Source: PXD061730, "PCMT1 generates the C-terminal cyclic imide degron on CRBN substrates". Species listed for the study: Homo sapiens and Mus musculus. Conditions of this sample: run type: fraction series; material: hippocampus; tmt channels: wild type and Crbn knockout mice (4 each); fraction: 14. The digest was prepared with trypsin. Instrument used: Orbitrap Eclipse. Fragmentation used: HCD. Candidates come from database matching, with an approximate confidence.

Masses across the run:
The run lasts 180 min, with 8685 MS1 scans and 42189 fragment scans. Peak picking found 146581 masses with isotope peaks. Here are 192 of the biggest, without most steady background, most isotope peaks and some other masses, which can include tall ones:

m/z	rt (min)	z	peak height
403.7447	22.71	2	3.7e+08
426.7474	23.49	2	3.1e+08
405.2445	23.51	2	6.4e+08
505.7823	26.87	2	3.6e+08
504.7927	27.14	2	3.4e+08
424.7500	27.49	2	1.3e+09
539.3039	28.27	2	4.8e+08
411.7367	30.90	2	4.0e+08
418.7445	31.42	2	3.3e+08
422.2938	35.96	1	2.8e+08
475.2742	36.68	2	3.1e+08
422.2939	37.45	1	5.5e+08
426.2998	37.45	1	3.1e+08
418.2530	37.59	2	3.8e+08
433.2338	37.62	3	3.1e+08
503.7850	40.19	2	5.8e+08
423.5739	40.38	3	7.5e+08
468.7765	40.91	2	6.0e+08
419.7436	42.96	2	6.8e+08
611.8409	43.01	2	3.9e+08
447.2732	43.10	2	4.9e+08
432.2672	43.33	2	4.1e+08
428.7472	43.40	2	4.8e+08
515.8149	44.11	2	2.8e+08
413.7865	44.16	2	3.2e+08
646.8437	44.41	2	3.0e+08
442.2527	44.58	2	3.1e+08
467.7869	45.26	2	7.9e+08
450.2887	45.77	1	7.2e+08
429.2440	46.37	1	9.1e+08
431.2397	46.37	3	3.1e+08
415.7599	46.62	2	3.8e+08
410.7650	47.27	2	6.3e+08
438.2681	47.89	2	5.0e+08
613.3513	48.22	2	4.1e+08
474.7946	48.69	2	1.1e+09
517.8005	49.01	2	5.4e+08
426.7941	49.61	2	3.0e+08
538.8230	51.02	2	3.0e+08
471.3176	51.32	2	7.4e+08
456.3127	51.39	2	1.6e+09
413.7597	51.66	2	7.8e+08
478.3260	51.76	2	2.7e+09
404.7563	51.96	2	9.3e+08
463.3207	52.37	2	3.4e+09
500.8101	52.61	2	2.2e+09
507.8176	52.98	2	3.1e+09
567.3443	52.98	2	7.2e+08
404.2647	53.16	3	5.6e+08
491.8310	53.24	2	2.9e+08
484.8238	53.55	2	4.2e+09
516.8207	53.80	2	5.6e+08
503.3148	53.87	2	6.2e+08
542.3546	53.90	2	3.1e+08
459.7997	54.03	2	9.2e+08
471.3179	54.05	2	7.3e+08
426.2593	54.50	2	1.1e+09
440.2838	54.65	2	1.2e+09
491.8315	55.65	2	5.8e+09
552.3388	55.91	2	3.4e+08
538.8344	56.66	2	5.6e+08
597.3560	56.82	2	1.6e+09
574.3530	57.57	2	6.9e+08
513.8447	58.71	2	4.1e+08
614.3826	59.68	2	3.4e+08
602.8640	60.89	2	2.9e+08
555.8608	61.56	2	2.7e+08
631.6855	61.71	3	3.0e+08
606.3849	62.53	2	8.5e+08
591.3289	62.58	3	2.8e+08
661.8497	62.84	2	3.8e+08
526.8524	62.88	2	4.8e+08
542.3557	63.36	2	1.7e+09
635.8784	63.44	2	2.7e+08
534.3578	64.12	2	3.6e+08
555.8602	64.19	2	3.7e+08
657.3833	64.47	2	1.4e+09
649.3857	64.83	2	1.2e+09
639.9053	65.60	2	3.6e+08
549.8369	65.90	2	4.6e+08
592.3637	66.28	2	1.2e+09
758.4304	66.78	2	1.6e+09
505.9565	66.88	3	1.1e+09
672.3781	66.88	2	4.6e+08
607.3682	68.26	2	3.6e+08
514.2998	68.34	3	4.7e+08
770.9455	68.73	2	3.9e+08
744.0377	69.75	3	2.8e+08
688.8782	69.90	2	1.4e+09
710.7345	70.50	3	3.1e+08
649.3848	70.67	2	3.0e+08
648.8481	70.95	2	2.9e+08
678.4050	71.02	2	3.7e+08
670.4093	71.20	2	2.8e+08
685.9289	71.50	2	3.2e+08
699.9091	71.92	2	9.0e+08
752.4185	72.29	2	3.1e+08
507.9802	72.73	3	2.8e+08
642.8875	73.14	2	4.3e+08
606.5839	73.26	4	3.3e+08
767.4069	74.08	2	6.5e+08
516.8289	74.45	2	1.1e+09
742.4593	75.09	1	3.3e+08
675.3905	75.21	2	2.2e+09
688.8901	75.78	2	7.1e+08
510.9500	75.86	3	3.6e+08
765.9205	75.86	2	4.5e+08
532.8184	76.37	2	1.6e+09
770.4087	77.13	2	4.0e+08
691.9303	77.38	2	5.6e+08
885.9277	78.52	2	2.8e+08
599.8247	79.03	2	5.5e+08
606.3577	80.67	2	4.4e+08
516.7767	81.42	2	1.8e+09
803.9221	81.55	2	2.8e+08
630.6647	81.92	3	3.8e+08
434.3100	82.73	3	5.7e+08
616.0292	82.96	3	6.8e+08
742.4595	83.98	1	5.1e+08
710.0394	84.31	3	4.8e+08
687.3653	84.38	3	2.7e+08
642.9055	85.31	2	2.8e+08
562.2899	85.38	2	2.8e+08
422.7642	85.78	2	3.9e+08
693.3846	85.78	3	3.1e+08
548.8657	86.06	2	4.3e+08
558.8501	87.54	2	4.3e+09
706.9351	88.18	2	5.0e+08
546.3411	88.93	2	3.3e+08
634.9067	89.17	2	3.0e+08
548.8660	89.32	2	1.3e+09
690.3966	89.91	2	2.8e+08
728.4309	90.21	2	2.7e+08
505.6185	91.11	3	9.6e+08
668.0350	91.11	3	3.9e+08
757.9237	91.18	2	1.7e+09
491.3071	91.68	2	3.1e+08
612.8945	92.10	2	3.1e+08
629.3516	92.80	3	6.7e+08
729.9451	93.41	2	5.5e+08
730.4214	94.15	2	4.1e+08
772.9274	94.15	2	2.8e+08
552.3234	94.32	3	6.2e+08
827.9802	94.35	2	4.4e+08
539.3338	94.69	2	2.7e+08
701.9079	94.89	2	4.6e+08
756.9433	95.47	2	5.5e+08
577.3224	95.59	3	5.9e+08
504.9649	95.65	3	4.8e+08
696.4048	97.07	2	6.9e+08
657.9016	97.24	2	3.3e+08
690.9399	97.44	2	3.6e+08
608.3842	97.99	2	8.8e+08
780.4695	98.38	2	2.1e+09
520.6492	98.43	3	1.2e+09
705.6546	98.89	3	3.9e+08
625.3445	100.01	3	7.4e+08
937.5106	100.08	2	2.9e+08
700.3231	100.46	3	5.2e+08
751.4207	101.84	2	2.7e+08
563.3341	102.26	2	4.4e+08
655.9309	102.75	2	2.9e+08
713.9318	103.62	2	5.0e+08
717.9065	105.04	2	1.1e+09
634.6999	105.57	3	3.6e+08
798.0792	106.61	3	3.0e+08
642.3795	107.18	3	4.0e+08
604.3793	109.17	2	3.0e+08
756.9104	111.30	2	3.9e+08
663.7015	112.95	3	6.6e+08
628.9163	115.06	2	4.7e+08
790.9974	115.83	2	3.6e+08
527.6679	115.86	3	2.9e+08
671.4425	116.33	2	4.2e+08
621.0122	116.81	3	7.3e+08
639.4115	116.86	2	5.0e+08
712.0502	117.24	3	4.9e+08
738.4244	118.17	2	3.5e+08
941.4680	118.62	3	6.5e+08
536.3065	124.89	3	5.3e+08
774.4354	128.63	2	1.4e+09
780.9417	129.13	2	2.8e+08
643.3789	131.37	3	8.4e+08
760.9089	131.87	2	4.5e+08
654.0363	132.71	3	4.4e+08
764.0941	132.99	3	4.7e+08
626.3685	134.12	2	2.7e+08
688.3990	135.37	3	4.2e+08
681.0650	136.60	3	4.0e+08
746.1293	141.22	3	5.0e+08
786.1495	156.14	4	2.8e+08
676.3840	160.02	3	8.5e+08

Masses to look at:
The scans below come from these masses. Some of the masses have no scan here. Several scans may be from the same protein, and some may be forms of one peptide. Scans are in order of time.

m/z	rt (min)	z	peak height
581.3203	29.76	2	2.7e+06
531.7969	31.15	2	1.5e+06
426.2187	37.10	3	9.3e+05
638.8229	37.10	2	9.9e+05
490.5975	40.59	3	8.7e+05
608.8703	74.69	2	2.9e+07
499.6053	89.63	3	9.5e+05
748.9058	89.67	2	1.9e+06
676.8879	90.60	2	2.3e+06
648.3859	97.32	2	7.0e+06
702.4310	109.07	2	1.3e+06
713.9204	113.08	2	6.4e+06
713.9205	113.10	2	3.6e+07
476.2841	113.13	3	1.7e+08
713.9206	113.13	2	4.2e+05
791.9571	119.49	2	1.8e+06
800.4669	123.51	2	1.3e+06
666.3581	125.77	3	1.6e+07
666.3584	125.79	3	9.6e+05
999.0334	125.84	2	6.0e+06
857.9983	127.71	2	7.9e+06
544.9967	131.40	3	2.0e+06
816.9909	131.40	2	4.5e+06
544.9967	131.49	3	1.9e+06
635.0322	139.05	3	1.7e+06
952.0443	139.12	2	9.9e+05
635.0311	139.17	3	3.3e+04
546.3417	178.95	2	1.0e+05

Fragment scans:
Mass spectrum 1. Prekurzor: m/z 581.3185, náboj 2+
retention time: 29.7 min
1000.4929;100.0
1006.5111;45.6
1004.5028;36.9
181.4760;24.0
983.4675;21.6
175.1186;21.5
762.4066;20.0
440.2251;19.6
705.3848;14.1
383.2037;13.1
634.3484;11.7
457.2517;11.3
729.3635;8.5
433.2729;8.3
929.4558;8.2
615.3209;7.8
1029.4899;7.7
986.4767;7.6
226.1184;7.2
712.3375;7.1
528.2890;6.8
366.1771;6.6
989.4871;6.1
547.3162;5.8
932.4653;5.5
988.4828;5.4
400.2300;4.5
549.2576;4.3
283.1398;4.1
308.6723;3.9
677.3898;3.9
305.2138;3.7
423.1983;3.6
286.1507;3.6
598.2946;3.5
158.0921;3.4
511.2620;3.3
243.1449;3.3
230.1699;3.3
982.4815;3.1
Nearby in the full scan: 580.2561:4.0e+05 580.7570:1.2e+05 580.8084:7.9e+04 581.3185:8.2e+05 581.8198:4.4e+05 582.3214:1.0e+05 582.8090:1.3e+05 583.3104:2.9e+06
What each peak is:
mz,ion
175.1186,y1
400.2300,y3
457.2517,y4
528.2890,y5
615.3209,y6
729.3635,y7
433.2729,b1
547.3162,b2
634.3484,b3
705.3848,b4
762.4066,b5
158.0921,y1-17
286.1507,y2-17
383.2037,y3-17
440.2251,y4-17
511.2620,y5-17
598.2946,y6-17
712.3375,y7-17
677.3898,a4
226.1184,int. AGP
283.1398,int. GPQ
305.2138,whole tag
Peptide call: (+304.21)-QNSAGPQR (99%)

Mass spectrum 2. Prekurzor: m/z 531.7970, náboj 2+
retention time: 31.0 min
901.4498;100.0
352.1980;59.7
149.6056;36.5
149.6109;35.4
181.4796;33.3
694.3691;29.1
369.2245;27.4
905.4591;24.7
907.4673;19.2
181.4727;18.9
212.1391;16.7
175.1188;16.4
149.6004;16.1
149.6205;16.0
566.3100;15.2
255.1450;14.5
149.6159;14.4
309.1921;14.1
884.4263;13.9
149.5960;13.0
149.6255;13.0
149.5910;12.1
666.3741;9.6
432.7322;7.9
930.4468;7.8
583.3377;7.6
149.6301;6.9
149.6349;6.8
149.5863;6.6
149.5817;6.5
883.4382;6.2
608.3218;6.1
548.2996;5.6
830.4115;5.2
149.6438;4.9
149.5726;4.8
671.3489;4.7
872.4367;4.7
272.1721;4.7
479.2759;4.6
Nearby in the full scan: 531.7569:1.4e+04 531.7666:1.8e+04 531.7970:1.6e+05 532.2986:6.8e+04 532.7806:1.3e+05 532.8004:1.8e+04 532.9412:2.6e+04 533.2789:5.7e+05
What each peak is:
mz,ion
175.1188,y1
272.1721,y2
369.2245,y3
671.3489,y6
479.2759,b2
566.3100,b3
694.3691,b4
255.1450,y2-17
352.1980,y3-17
548.2996,b3-18
666.3741,a4
Peptide call: (+304.21)-SSSQPPR (99%)

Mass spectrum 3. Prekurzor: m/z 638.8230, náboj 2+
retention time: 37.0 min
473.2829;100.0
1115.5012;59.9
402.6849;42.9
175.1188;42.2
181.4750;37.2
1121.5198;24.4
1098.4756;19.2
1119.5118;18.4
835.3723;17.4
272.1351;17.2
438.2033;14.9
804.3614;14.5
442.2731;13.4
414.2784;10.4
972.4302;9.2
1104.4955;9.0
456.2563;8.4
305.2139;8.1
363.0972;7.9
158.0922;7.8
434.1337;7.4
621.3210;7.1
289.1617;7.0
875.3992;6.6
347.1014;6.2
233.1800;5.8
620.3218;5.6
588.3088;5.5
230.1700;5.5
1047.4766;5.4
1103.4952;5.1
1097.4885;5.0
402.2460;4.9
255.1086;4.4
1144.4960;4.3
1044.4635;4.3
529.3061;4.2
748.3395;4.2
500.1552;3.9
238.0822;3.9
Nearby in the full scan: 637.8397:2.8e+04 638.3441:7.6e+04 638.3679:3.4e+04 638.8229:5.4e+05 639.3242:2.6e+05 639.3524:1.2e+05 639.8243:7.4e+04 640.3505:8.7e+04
What each peak is:
mz,ion
175.1188,y1
289.1617,y2
402.2460,y3
473.2829,y4
588.3088,y5
748.3395,y6
835.3723,y7
442.2731,b1
529.3061,b2
804.3614,b4
402.6849,b4^2+
875.3992,b5
438.2033,b5^2+
158.0922,y1-17
272.1351,y2-17
456.2563,y4-17
414.2784,a1
347.1014,int. C(+57.02)DA
363.0972,int. SC(+57.02)D
434.1337,int. SC(+57.02)DA
305.2139,whole tag
Peptide call: (+304.21)-HSC(+57.02)DALNR (99%)

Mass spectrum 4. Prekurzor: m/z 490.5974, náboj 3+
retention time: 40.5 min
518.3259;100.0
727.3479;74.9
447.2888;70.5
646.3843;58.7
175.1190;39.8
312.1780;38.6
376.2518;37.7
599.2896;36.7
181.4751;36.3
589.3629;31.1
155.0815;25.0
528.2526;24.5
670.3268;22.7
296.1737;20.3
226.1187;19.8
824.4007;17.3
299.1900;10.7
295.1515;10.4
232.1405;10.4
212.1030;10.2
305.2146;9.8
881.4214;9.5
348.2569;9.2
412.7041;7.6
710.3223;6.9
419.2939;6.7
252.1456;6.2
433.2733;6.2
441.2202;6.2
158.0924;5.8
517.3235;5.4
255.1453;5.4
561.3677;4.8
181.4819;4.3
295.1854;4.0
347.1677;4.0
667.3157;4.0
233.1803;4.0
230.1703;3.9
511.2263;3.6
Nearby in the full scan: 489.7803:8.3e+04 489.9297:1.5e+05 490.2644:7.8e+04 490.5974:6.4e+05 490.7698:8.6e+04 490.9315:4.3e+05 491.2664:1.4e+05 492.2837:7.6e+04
What each peak is:
mz,ion
175.1190,y1
312.1780,y2
441.2202,y3
528.2526,y4
599.2896,y5
670.3268,y6
727.3479,y7
824.4007,y8
412.7041,y8^2+
881.4214,y9
376.2518,b1
447.2888,b2
518.3259,b3
589.3629,b4
646.3843,b5
158.0924,y1-17
295.1515,y2-17
511.2263,y4-17
710.3223,y7-17
348.2569,a1
419.2939,a2
561.3677,a4
155.0815,int. GP
212.1030,int. GPG
226.1187,int. AGP
305.2146,whole tag
Peptide call: (+304.21)-AAAAGPGAASEHR (99%)

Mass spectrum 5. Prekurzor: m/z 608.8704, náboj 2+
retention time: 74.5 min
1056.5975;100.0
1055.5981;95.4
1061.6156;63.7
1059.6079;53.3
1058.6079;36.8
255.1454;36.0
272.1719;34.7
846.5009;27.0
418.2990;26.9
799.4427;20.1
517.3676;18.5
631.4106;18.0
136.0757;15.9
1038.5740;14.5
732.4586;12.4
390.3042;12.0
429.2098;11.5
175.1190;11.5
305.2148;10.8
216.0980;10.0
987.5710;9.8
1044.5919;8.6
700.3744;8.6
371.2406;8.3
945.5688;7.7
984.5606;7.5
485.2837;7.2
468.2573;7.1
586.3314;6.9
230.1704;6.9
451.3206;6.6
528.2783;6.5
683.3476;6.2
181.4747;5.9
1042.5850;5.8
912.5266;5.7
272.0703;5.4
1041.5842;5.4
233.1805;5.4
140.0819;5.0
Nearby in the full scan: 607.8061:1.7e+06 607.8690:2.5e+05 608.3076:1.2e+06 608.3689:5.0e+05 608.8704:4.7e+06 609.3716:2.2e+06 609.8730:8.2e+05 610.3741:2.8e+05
What each peak is:
mz,ion
175.1190,y1
272.1719,y2
371.2406,y3
485.2837,y4
586.3314,y5
700.3744,y6
799.4427,y7
418.2990,b1
517.3676,b2
631.4106,b3
732.4586,b4
846.5009,b5
945.5688,b6
255.1454,y2-17
468.2573,y4-17
683.3476,y6-17
390.3042,a1
429.2098,int. VNTN
305.2148,whole tag
Peptide call: (+304.21)-IVNTNVPR (99%)

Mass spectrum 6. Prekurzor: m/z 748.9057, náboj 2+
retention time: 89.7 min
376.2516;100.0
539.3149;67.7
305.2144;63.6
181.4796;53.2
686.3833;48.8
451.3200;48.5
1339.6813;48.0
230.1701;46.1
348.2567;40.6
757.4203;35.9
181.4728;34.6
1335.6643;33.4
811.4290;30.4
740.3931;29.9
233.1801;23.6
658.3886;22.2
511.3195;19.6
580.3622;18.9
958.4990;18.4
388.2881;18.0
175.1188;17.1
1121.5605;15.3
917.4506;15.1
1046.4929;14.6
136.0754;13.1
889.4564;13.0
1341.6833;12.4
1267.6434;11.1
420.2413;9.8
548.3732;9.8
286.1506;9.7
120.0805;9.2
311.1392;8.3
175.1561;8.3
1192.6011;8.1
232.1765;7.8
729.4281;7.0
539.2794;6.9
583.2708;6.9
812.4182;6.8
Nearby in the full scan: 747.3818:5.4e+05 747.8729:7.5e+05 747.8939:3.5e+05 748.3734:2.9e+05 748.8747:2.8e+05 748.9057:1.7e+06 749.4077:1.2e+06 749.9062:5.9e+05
What each peak is:
mz,ion
451.3200,y1
580.3622,y2
740.3931,y3
811.4290,y4
958.4990,y5
1121.5605,y6
376.2516,b1
539.3149,b2
686.3833,b3
757.4203,b4
917.4506,b5
1046.4929,b6
348.2567,a1
511.3195,a2
658.3886,a3
729.4281,a4
889.4564,a5
311.1392,int. YF
120.0805,imm(F)
136.0754,imm(Y)
305.2144,whole tag
Peptide call: (+304.21)-AYFAC(+57.02)EK(+304.21) (99%)

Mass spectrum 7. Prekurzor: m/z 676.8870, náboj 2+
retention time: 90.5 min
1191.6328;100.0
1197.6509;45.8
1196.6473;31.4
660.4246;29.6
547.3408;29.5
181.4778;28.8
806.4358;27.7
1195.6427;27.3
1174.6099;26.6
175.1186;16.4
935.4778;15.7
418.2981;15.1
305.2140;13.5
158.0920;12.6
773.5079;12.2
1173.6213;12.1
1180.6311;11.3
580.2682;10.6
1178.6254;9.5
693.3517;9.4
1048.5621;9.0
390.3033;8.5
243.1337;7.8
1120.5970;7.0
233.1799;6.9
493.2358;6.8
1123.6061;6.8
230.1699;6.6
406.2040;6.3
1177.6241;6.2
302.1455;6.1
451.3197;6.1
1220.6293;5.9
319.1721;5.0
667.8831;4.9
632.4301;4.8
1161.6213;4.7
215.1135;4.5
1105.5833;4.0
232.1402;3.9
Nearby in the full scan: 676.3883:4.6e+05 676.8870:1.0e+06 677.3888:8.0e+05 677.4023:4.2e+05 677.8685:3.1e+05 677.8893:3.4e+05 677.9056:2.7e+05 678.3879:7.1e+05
What each peak is:
mz,ion
175.1186,y1
232.1402,y2
319.1721,y3
406.2040,y4
493.2358,y5
580.2682,y6
693.3517,y7
806.4358,y8
935.4778,y9
418.2981,b1
547.3408,b2
660.4246,b3
773.5079,b4
158.0920,y1-17
215.1135,y2-17
302.1455,y3-17
390.3033,a1
632.4301,a3
667.8831,parent-18^2+
305.2140,whole tag
Peptide call: (+304.21)-LEIISSSSGR (99%)

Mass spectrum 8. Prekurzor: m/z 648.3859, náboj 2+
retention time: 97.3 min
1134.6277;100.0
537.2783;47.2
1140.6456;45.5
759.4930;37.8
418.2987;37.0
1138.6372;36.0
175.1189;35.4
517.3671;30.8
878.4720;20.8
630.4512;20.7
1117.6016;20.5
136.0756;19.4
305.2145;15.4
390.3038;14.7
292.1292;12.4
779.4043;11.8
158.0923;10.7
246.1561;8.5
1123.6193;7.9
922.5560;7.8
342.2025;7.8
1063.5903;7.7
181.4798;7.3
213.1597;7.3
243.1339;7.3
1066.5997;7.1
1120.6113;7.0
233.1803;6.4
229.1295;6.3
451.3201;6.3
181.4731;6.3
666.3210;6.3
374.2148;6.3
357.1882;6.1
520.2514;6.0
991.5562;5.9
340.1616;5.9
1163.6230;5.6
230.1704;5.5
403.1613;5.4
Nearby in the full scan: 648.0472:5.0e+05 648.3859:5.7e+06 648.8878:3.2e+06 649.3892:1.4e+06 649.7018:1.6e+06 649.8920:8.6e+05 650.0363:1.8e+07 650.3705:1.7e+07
What each peak is:
mz,ion
175.1189,y1
246.1561,y2
374.2148,y3
537.2783,y4
666.3210,y5
779.4043,y6
878.4720,y7
418.2987,b1
517.3671,b2
630.4512,b3
759.4930,b4
922.5560,b5
158.0923,y1-17
229.1295,y2-17
357.1882,y3-17
520.2514,y4-17
390.3038,a1
213.1597,int. VL
243.1339,int. LE
292.1292,int. YQ
342.2025,int. VLE
136.0756,imm(Y)
305.2145,whole tag
Peptide call: (+304.21)-LVLEYQAR (99%)

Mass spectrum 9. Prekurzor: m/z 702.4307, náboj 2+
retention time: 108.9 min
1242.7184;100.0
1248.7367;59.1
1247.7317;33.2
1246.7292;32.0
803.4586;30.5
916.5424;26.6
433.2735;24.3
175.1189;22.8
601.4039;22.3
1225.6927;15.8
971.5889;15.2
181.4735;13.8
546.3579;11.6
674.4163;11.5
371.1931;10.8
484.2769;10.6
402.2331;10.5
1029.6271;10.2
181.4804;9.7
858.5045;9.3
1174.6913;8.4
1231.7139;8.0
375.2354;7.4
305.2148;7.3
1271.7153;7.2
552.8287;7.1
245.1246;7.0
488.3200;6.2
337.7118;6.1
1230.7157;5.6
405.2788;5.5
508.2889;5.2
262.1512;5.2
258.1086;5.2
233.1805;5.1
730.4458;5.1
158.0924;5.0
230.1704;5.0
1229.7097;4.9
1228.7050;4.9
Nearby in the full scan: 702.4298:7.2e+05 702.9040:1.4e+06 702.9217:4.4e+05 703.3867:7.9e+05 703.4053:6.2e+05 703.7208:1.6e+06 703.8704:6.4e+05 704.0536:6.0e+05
What each peak is:
mz,ion
175.1189,y1
262.1512,y2
375.2354,y3
488.3200,y4
601.4039,y5
730.4458,y6
858.5045,y7
971.5889,y8
433.2735,b1
546.3579,b2
674.4163,b3
803.4586,b4
916.5424,b5
1029.6271,b6
158.0924,y1-17
245.1246,y2-17
405.2788,a1
371.1931,int. IQE
484.2769,int. IQEL
305.2148,whole tag
Peptide call: (+304.21)-QIQELIISR (99%)

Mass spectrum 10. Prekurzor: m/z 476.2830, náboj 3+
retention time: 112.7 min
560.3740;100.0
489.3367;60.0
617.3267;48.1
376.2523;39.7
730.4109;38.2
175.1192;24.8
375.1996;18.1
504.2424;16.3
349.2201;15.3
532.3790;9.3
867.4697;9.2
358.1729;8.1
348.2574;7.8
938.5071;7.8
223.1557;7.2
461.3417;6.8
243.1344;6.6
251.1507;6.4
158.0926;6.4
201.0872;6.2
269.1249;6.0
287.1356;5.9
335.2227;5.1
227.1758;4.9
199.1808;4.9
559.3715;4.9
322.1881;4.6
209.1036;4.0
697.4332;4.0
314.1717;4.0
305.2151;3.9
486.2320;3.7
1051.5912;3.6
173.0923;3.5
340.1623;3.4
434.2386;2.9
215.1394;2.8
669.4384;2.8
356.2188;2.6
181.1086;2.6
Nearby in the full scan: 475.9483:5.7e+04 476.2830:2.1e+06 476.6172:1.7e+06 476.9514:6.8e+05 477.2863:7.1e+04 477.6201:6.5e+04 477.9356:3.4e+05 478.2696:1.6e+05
What each peak is:
mz,ion
175.1192,y1
375.1996,y3
504.2424,y4
617.3267,y5
730.4109,y6
867.4697,y7
434.2386,y7^2+
938.5071,y8
1051.5912,y9
376.2523,b1
489.3367,b2
560.3740,b3
697.4332,b4
349.2201,b4^2+
158.0926,y1-17
287.1356,y2-17
358.1729,y3-17
486.2320,y4-18
348.2574,a1
461.3417,a2
532.3790,a3
669.4384,a4
173.0923,int. EA-28
181.1086,int. AH-28
199.1808,int. LL-28
201.0872,int. EA
209.1036,int. AH
215.1394,int. LE-28
223.1557,int. HL-28
227.1758,int. LL
243.1344,int. LE
251.1507,int. HL
314.1717,int. LEA
322.1881,int. LAH
356.2188,int. LLE
305.2151,whole tag
Peptide call: (+304.21)-ALAHLLEAER (99%)

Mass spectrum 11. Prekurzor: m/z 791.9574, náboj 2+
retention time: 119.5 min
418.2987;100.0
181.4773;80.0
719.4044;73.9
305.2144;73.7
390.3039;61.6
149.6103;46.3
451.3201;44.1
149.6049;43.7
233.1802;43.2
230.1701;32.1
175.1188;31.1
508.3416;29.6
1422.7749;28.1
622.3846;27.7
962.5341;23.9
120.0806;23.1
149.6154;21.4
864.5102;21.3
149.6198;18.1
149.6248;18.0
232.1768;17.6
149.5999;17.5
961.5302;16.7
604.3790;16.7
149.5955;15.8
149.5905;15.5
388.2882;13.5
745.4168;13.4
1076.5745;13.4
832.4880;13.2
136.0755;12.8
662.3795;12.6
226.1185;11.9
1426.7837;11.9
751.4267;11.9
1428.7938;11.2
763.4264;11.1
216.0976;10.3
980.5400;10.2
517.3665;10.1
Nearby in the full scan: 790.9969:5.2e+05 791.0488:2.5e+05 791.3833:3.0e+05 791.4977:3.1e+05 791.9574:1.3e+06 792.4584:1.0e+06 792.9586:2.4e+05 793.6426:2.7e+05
What each peak is:
mz,ion
451.3201,y1
508.3416,y2
622.3846,y3
751.4267,y4
864.5102,y5
418.2987,b1
604.3790,b2
719.4044,b3
832.4880,b4
961.5302,b5
390.3039,a1
305.2144,whole tag
Peptide call: (+304.21)-LWDLENGK(+304.21) (99%)

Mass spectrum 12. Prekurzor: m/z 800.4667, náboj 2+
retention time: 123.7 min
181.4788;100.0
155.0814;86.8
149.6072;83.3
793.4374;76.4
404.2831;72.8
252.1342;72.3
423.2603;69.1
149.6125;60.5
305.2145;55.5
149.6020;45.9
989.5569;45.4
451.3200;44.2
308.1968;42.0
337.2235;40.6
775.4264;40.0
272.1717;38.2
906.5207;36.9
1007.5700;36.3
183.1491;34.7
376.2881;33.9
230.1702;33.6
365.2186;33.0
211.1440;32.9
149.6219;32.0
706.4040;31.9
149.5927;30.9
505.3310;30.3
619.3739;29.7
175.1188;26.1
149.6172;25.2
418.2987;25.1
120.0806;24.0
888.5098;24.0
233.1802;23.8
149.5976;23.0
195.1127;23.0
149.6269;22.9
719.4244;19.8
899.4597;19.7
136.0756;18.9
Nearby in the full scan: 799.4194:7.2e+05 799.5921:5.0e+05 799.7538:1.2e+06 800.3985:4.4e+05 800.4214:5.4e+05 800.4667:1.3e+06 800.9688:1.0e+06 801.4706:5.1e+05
What each peak is:
mz,ion
423.2603,y4
404.2831,b1
505.3310,b2
619.3739,b3
706.4040,b4
793.4374,b5
906.5207,b6
1007.5700,b7
211.1440,y2-18
308.1968,y3-18
775.4264,b5-18
888.5098,b6-18
989.5569,b7-18
376.2881,a1
252.1342,int. GPP
365.2186,int. IGPP
305.2145,whole tag
Peptide call: (+304.21)-VTNSSITIGPPLP (99%)

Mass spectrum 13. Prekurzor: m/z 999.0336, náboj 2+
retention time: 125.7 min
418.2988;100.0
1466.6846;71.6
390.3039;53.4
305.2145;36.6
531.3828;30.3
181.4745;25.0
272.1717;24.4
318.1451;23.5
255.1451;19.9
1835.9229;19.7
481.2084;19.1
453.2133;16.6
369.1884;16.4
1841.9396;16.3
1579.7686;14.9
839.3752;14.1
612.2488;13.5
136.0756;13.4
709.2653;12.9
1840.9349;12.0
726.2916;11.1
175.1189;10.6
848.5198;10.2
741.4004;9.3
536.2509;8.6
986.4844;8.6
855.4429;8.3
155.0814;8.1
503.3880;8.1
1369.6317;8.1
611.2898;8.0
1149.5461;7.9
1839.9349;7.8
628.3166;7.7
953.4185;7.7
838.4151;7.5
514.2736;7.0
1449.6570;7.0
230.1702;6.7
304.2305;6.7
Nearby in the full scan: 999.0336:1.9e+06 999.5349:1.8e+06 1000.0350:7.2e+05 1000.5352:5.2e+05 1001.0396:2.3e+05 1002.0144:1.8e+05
What each peak is:
mz,ion
175.1189,y1
272.1717,y2
514.2736,y4
628.3166,y5
741.4004,y6
855.4429,y7
986.4844,y8
1149.5461,y9
1369.6317,y11
1466.6846,y12
1579.7686,y13
418.2988,b1
531.3828,b2
848.5198,b5
255.1451,y2-17
369.1884,y3-17
611.2898,y5-17
838.4151,y7-17
1449.6570,y12-17
390.3039,a1
503.3880,a2
155.0814,int. PG
318.1451,int. PGY
481.2084,int. PGYY
612.2488,int. PGYYM
726.2916,int. PGYYMN
136.0756,imm(Y)
305.2145,whole tag
Peptide call: (+304.21)-LLPGYYMNLNQNPR (99%)

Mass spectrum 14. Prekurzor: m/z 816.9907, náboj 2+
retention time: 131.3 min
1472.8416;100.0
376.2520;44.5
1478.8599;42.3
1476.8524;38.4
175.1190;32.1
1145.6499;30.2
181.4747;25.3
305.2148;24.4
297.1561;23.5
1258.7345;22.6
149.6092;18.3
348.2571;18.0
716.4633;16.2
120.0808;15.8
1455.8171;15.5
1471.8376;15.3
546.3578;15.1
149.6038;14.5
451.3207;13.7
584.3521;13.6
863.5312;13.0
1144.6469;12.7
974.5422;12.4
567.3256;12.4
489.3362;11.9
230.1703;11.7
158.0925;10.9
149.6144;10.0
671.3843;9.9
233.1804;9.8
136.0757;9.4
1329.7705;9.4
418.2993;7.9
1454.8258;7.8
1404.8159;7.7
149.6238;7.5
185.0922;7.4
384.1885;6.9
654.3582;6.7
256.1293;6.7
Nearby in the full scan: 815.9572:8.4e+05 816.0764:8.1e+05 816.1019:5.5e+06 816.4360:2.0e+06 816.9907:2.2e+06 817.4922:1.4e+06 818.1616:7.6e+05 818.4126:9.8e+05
What each peak is:
mz,ion
175.1190,y1
584.3521,y5
671.3843,y6
974.5422,y9
1144.6469,y11
376.2520,b1
489.3362,b2
546.3578,b3
716.4633,b5
863.5312,b6
158.0925,y1-17
567.3256,y5-17
654.3582,y6-17
348.2571,a1
256.1293,int. SPA
297.1561,int. PAQ
384.1885,int. SPAQ
120.0808,imm(F)
305.2148,whole tag
Peptide call: (+304.21)-ALGLGFVSPAQLR (99%)

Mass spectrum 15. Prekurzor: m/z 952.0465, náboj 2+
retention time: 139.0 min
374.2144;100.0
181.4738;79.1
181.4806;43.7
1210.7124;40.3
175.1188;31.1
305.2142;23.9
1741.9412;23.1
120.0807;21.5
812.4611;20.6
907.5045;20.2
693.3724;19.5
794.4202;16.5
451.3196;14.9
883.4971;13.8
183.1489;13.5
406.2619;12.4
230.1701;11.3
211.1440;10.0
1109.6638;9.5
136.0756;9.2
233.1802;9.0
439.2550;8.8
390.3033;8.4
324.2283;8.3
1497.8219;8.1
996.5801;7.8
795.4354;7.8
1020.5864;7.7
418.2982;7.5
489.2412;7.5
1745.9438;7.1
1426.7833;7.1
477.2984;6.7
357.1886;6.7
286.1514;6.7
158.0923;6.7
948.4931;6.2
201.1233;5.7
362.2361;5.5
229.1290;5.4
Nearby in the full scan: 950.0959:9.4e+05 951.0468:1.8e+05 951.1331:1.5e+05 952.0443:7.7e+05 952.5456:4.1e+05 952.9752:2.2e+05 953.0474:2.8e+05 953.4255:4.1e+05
What each peak is:
mz,ion
175.1188,y1
374.2144,y4
489.2412,y5
812.4611,y8
883.4971,y9
996.5801,y10
1109.6638,y11
1210.7124,y12
1426.7833,y14
1497.8219,y15
406.2619,b1
477.2984,b2
693.3724,b4
794.4202,b5
907.5045,b6
1020.5864,b7
158.0923,y1-17
229.1290,y2-17
286.1514,y3-17
357.1886,y4-17
795.4354,y8-17
183.1489,int. PL-28
211.1440,int. PL
324.2283,int. PLL
439.2550,int. PLLD
305.2142,whole tag
Peptide call: (+304.21)-TATDTLIAPLLDAGAR (99%)

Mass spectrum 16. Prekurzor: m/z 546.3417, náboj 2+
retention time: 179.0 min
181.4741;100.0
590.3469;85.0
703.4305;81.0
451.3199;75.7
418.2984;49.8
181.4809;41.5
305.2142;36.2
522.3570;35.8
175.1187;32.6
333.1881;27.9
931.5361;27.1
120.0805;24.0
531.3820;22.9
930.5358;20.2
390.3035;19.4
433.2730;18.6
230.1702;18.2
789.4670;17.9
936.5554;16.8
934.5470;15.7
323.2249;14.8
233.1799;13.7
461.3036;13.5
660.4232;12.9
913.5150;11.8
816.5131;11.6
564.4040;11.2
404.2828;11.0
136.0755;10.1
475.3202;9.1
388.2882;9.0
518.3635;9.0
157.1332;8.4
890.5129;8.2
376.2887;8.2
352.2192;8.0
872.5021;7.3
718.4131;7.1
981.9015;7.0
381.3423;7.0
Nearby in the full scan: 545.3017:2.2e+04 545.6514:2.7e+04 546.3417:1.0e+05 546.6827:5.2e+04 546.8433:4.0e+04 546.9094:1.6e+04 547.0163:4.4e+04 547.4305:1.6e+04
What each peak is: none made
Peptide call: unassigned

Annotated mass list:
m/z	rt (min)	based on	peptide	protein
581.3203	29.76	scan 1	(+304.21)-QNSAGPQR	Dab2ip
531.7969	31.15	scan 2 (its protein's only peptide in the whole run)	(+304.21)-SSSQPPR	Vwa7 (rests on one peptide)
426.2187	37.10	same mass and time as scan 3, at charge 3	(+304.21)-HSC(+57.02)DALNR	Pdxdc1
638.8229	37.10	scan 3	(+304.21)-HSC(+57.02)DALNR	Pdxdc1
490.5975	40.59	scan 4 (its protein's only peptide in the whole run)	(+304.21)-AAAAGPGAASEHR	Agap1 (rests on one peptide)
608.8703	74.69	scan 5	(+304.21)-IVNTNVPR	Mif
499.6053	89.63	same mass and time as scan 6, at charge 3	(+304.21)-AYFAC(+57.02)EK(+304.21)	Rad23a (or a close relative)
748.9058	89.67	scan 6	(+304.21)-AYFAC(+57.02)EK(+304.21)	Rad23a (or a close relative)
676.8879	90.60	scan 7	(+304.21)-LEIISSSSGR	Dstyk
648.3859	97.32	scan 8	(+304.21)-LVLEYQAR	Dab2ip
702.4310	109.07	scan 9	(+304.21)-QIQELIISR	Dstyk
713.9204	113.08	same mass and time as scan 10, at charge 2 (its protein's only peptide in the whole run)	(+304.21)-ALAHLLEAER	Pcsk1n (rests on one peptide)
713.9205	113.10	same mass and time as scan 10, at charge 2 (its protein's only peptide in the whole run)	(+304.21)-ALAHLLEAER	Pcsk1n (rests on one peptide)
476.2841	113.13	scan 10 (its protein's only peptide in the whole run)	(+304.21)-ALAHLLEAER	Pcsk1n (rests on one peptide)
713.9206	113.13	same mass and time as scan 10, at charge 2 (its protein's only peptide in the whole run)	(+304.21)-ALAHLLEAER	Pcsk1n (rests on one peptide)
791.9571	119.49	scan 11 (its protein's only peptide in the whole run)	(+304.21)-LWDLENGK(+304.21)	Skic8 (rests on one peptide)
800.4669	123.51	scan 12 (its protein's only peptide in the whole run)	(+304.21)-VTNSSITIGPPLP	Fbxo44 (rests on one peptide)
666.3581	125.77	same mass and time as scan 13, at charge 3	(+304.21)-LLPGYYMNLNQNPR	Pip5k1c (or a close relative)
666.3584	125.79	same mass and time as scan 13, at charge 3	(+304.21)-LLPGYYMNLNQNPR	Pip5k1c (or a close relative)
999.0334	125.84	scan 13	(+304.21)-LLPGYYMNLNQNPR	Pip5k1c (or a close relative)
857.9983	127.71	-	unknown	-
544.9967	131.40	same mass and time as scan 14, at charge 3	(+304.21)-ALGLGFVSPAQLR	Atpaf1
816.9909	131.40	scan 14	(+304.21)-ALGLGFVSPAQLR	Atpaf1
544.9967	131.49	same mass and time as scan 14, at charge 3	(+304.21)-ALGLGFVSPAQLR	Atpaf1
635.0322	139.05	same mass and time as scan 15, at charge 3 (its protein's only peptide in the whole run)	(+304.21)-TATDTLIAPLLDAGAR	Panx2 (rests on one peptide)
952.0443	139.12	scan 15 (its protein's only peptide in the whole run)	(+304.21)-TATDTLIAPLLDAGAR	Panx2 (rests on one peptide)
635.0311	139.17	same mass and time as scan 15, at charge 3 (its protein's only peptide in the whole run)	(+304.21)-TATDTLIAPLLDAGAR	Panx2 (rests on one peptide)
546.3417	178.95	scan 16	unknown	-

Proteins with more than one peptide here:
- Scans 1 and 8: 2 peptides of Disabled homolog 2-interacting protein (Dab2ip, Q3UHC7). These scans cover residues 908-915 and 1073-1080 of its 1189 residues.
- Scans 7 and 9: 2 peptides of Dual serine/threonine and tyrosine protein kinase (Dstyk, Q6XUX1). These scans cover residues 284-293 and 461-469 of its 927 residues.